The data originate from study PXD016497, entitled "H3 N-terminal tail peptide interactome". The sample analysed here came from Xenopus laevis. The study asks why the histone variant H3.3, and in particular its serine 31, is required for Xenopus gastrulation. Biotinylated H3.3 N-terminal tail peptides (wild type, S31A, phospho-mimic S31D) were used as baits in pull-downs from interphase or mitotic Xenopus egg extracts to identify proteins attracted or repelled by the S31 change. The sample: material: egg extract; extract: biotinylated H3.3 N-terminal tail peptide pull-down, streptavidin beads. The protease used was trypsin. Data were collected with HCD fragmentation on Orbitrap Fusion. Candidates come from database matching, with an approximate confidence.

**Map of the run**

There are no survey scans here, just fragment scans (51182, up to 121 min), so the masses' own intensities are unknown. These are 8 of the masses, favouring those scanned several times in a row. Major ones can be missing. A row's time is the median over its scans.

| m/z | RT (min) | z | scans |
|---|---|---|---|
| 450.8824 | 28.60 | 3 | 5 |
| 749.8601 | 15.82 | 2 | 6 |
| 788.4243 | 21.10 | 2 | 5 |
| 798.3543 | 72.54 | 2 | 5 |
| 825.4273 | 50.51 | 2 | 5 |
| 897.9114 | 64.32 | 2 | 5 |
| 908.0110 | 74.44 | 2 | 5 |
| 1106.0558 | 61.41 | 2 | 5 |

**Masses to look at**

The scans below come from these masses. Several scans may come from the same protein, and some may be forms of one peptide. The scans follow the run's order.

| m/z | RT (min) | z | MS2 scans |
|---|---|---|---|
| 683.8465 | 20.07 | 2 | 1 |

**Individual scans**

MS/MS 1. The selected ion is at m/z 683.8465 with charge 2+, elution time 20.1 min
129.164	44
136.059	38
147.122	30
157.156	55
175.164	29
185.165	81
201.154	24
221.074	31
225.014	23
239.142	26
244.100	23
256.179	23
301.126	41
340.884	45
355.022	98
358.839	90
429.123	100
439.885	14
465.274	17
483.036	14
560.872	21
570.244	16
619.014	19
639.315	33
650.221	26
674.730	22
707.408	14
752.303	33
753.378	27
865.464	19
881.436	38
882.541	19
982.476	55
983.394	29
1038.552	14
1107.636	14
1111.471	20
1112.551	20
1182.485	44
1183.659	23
Rank 1: LAAETELNQSYK
Assignment confidence: highly likely
Other possibilities: none found
Source protein: Importin-8-like (ipo8.L, A0A8J0UPV6)
Labelled peaks:
639.315	y_5
881.436	y_7
982.476	y_8

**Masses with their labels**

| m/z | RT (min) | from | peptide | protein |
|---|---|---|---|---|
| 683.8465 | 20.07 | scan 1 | LAAETELNQSYK | ipo8.L |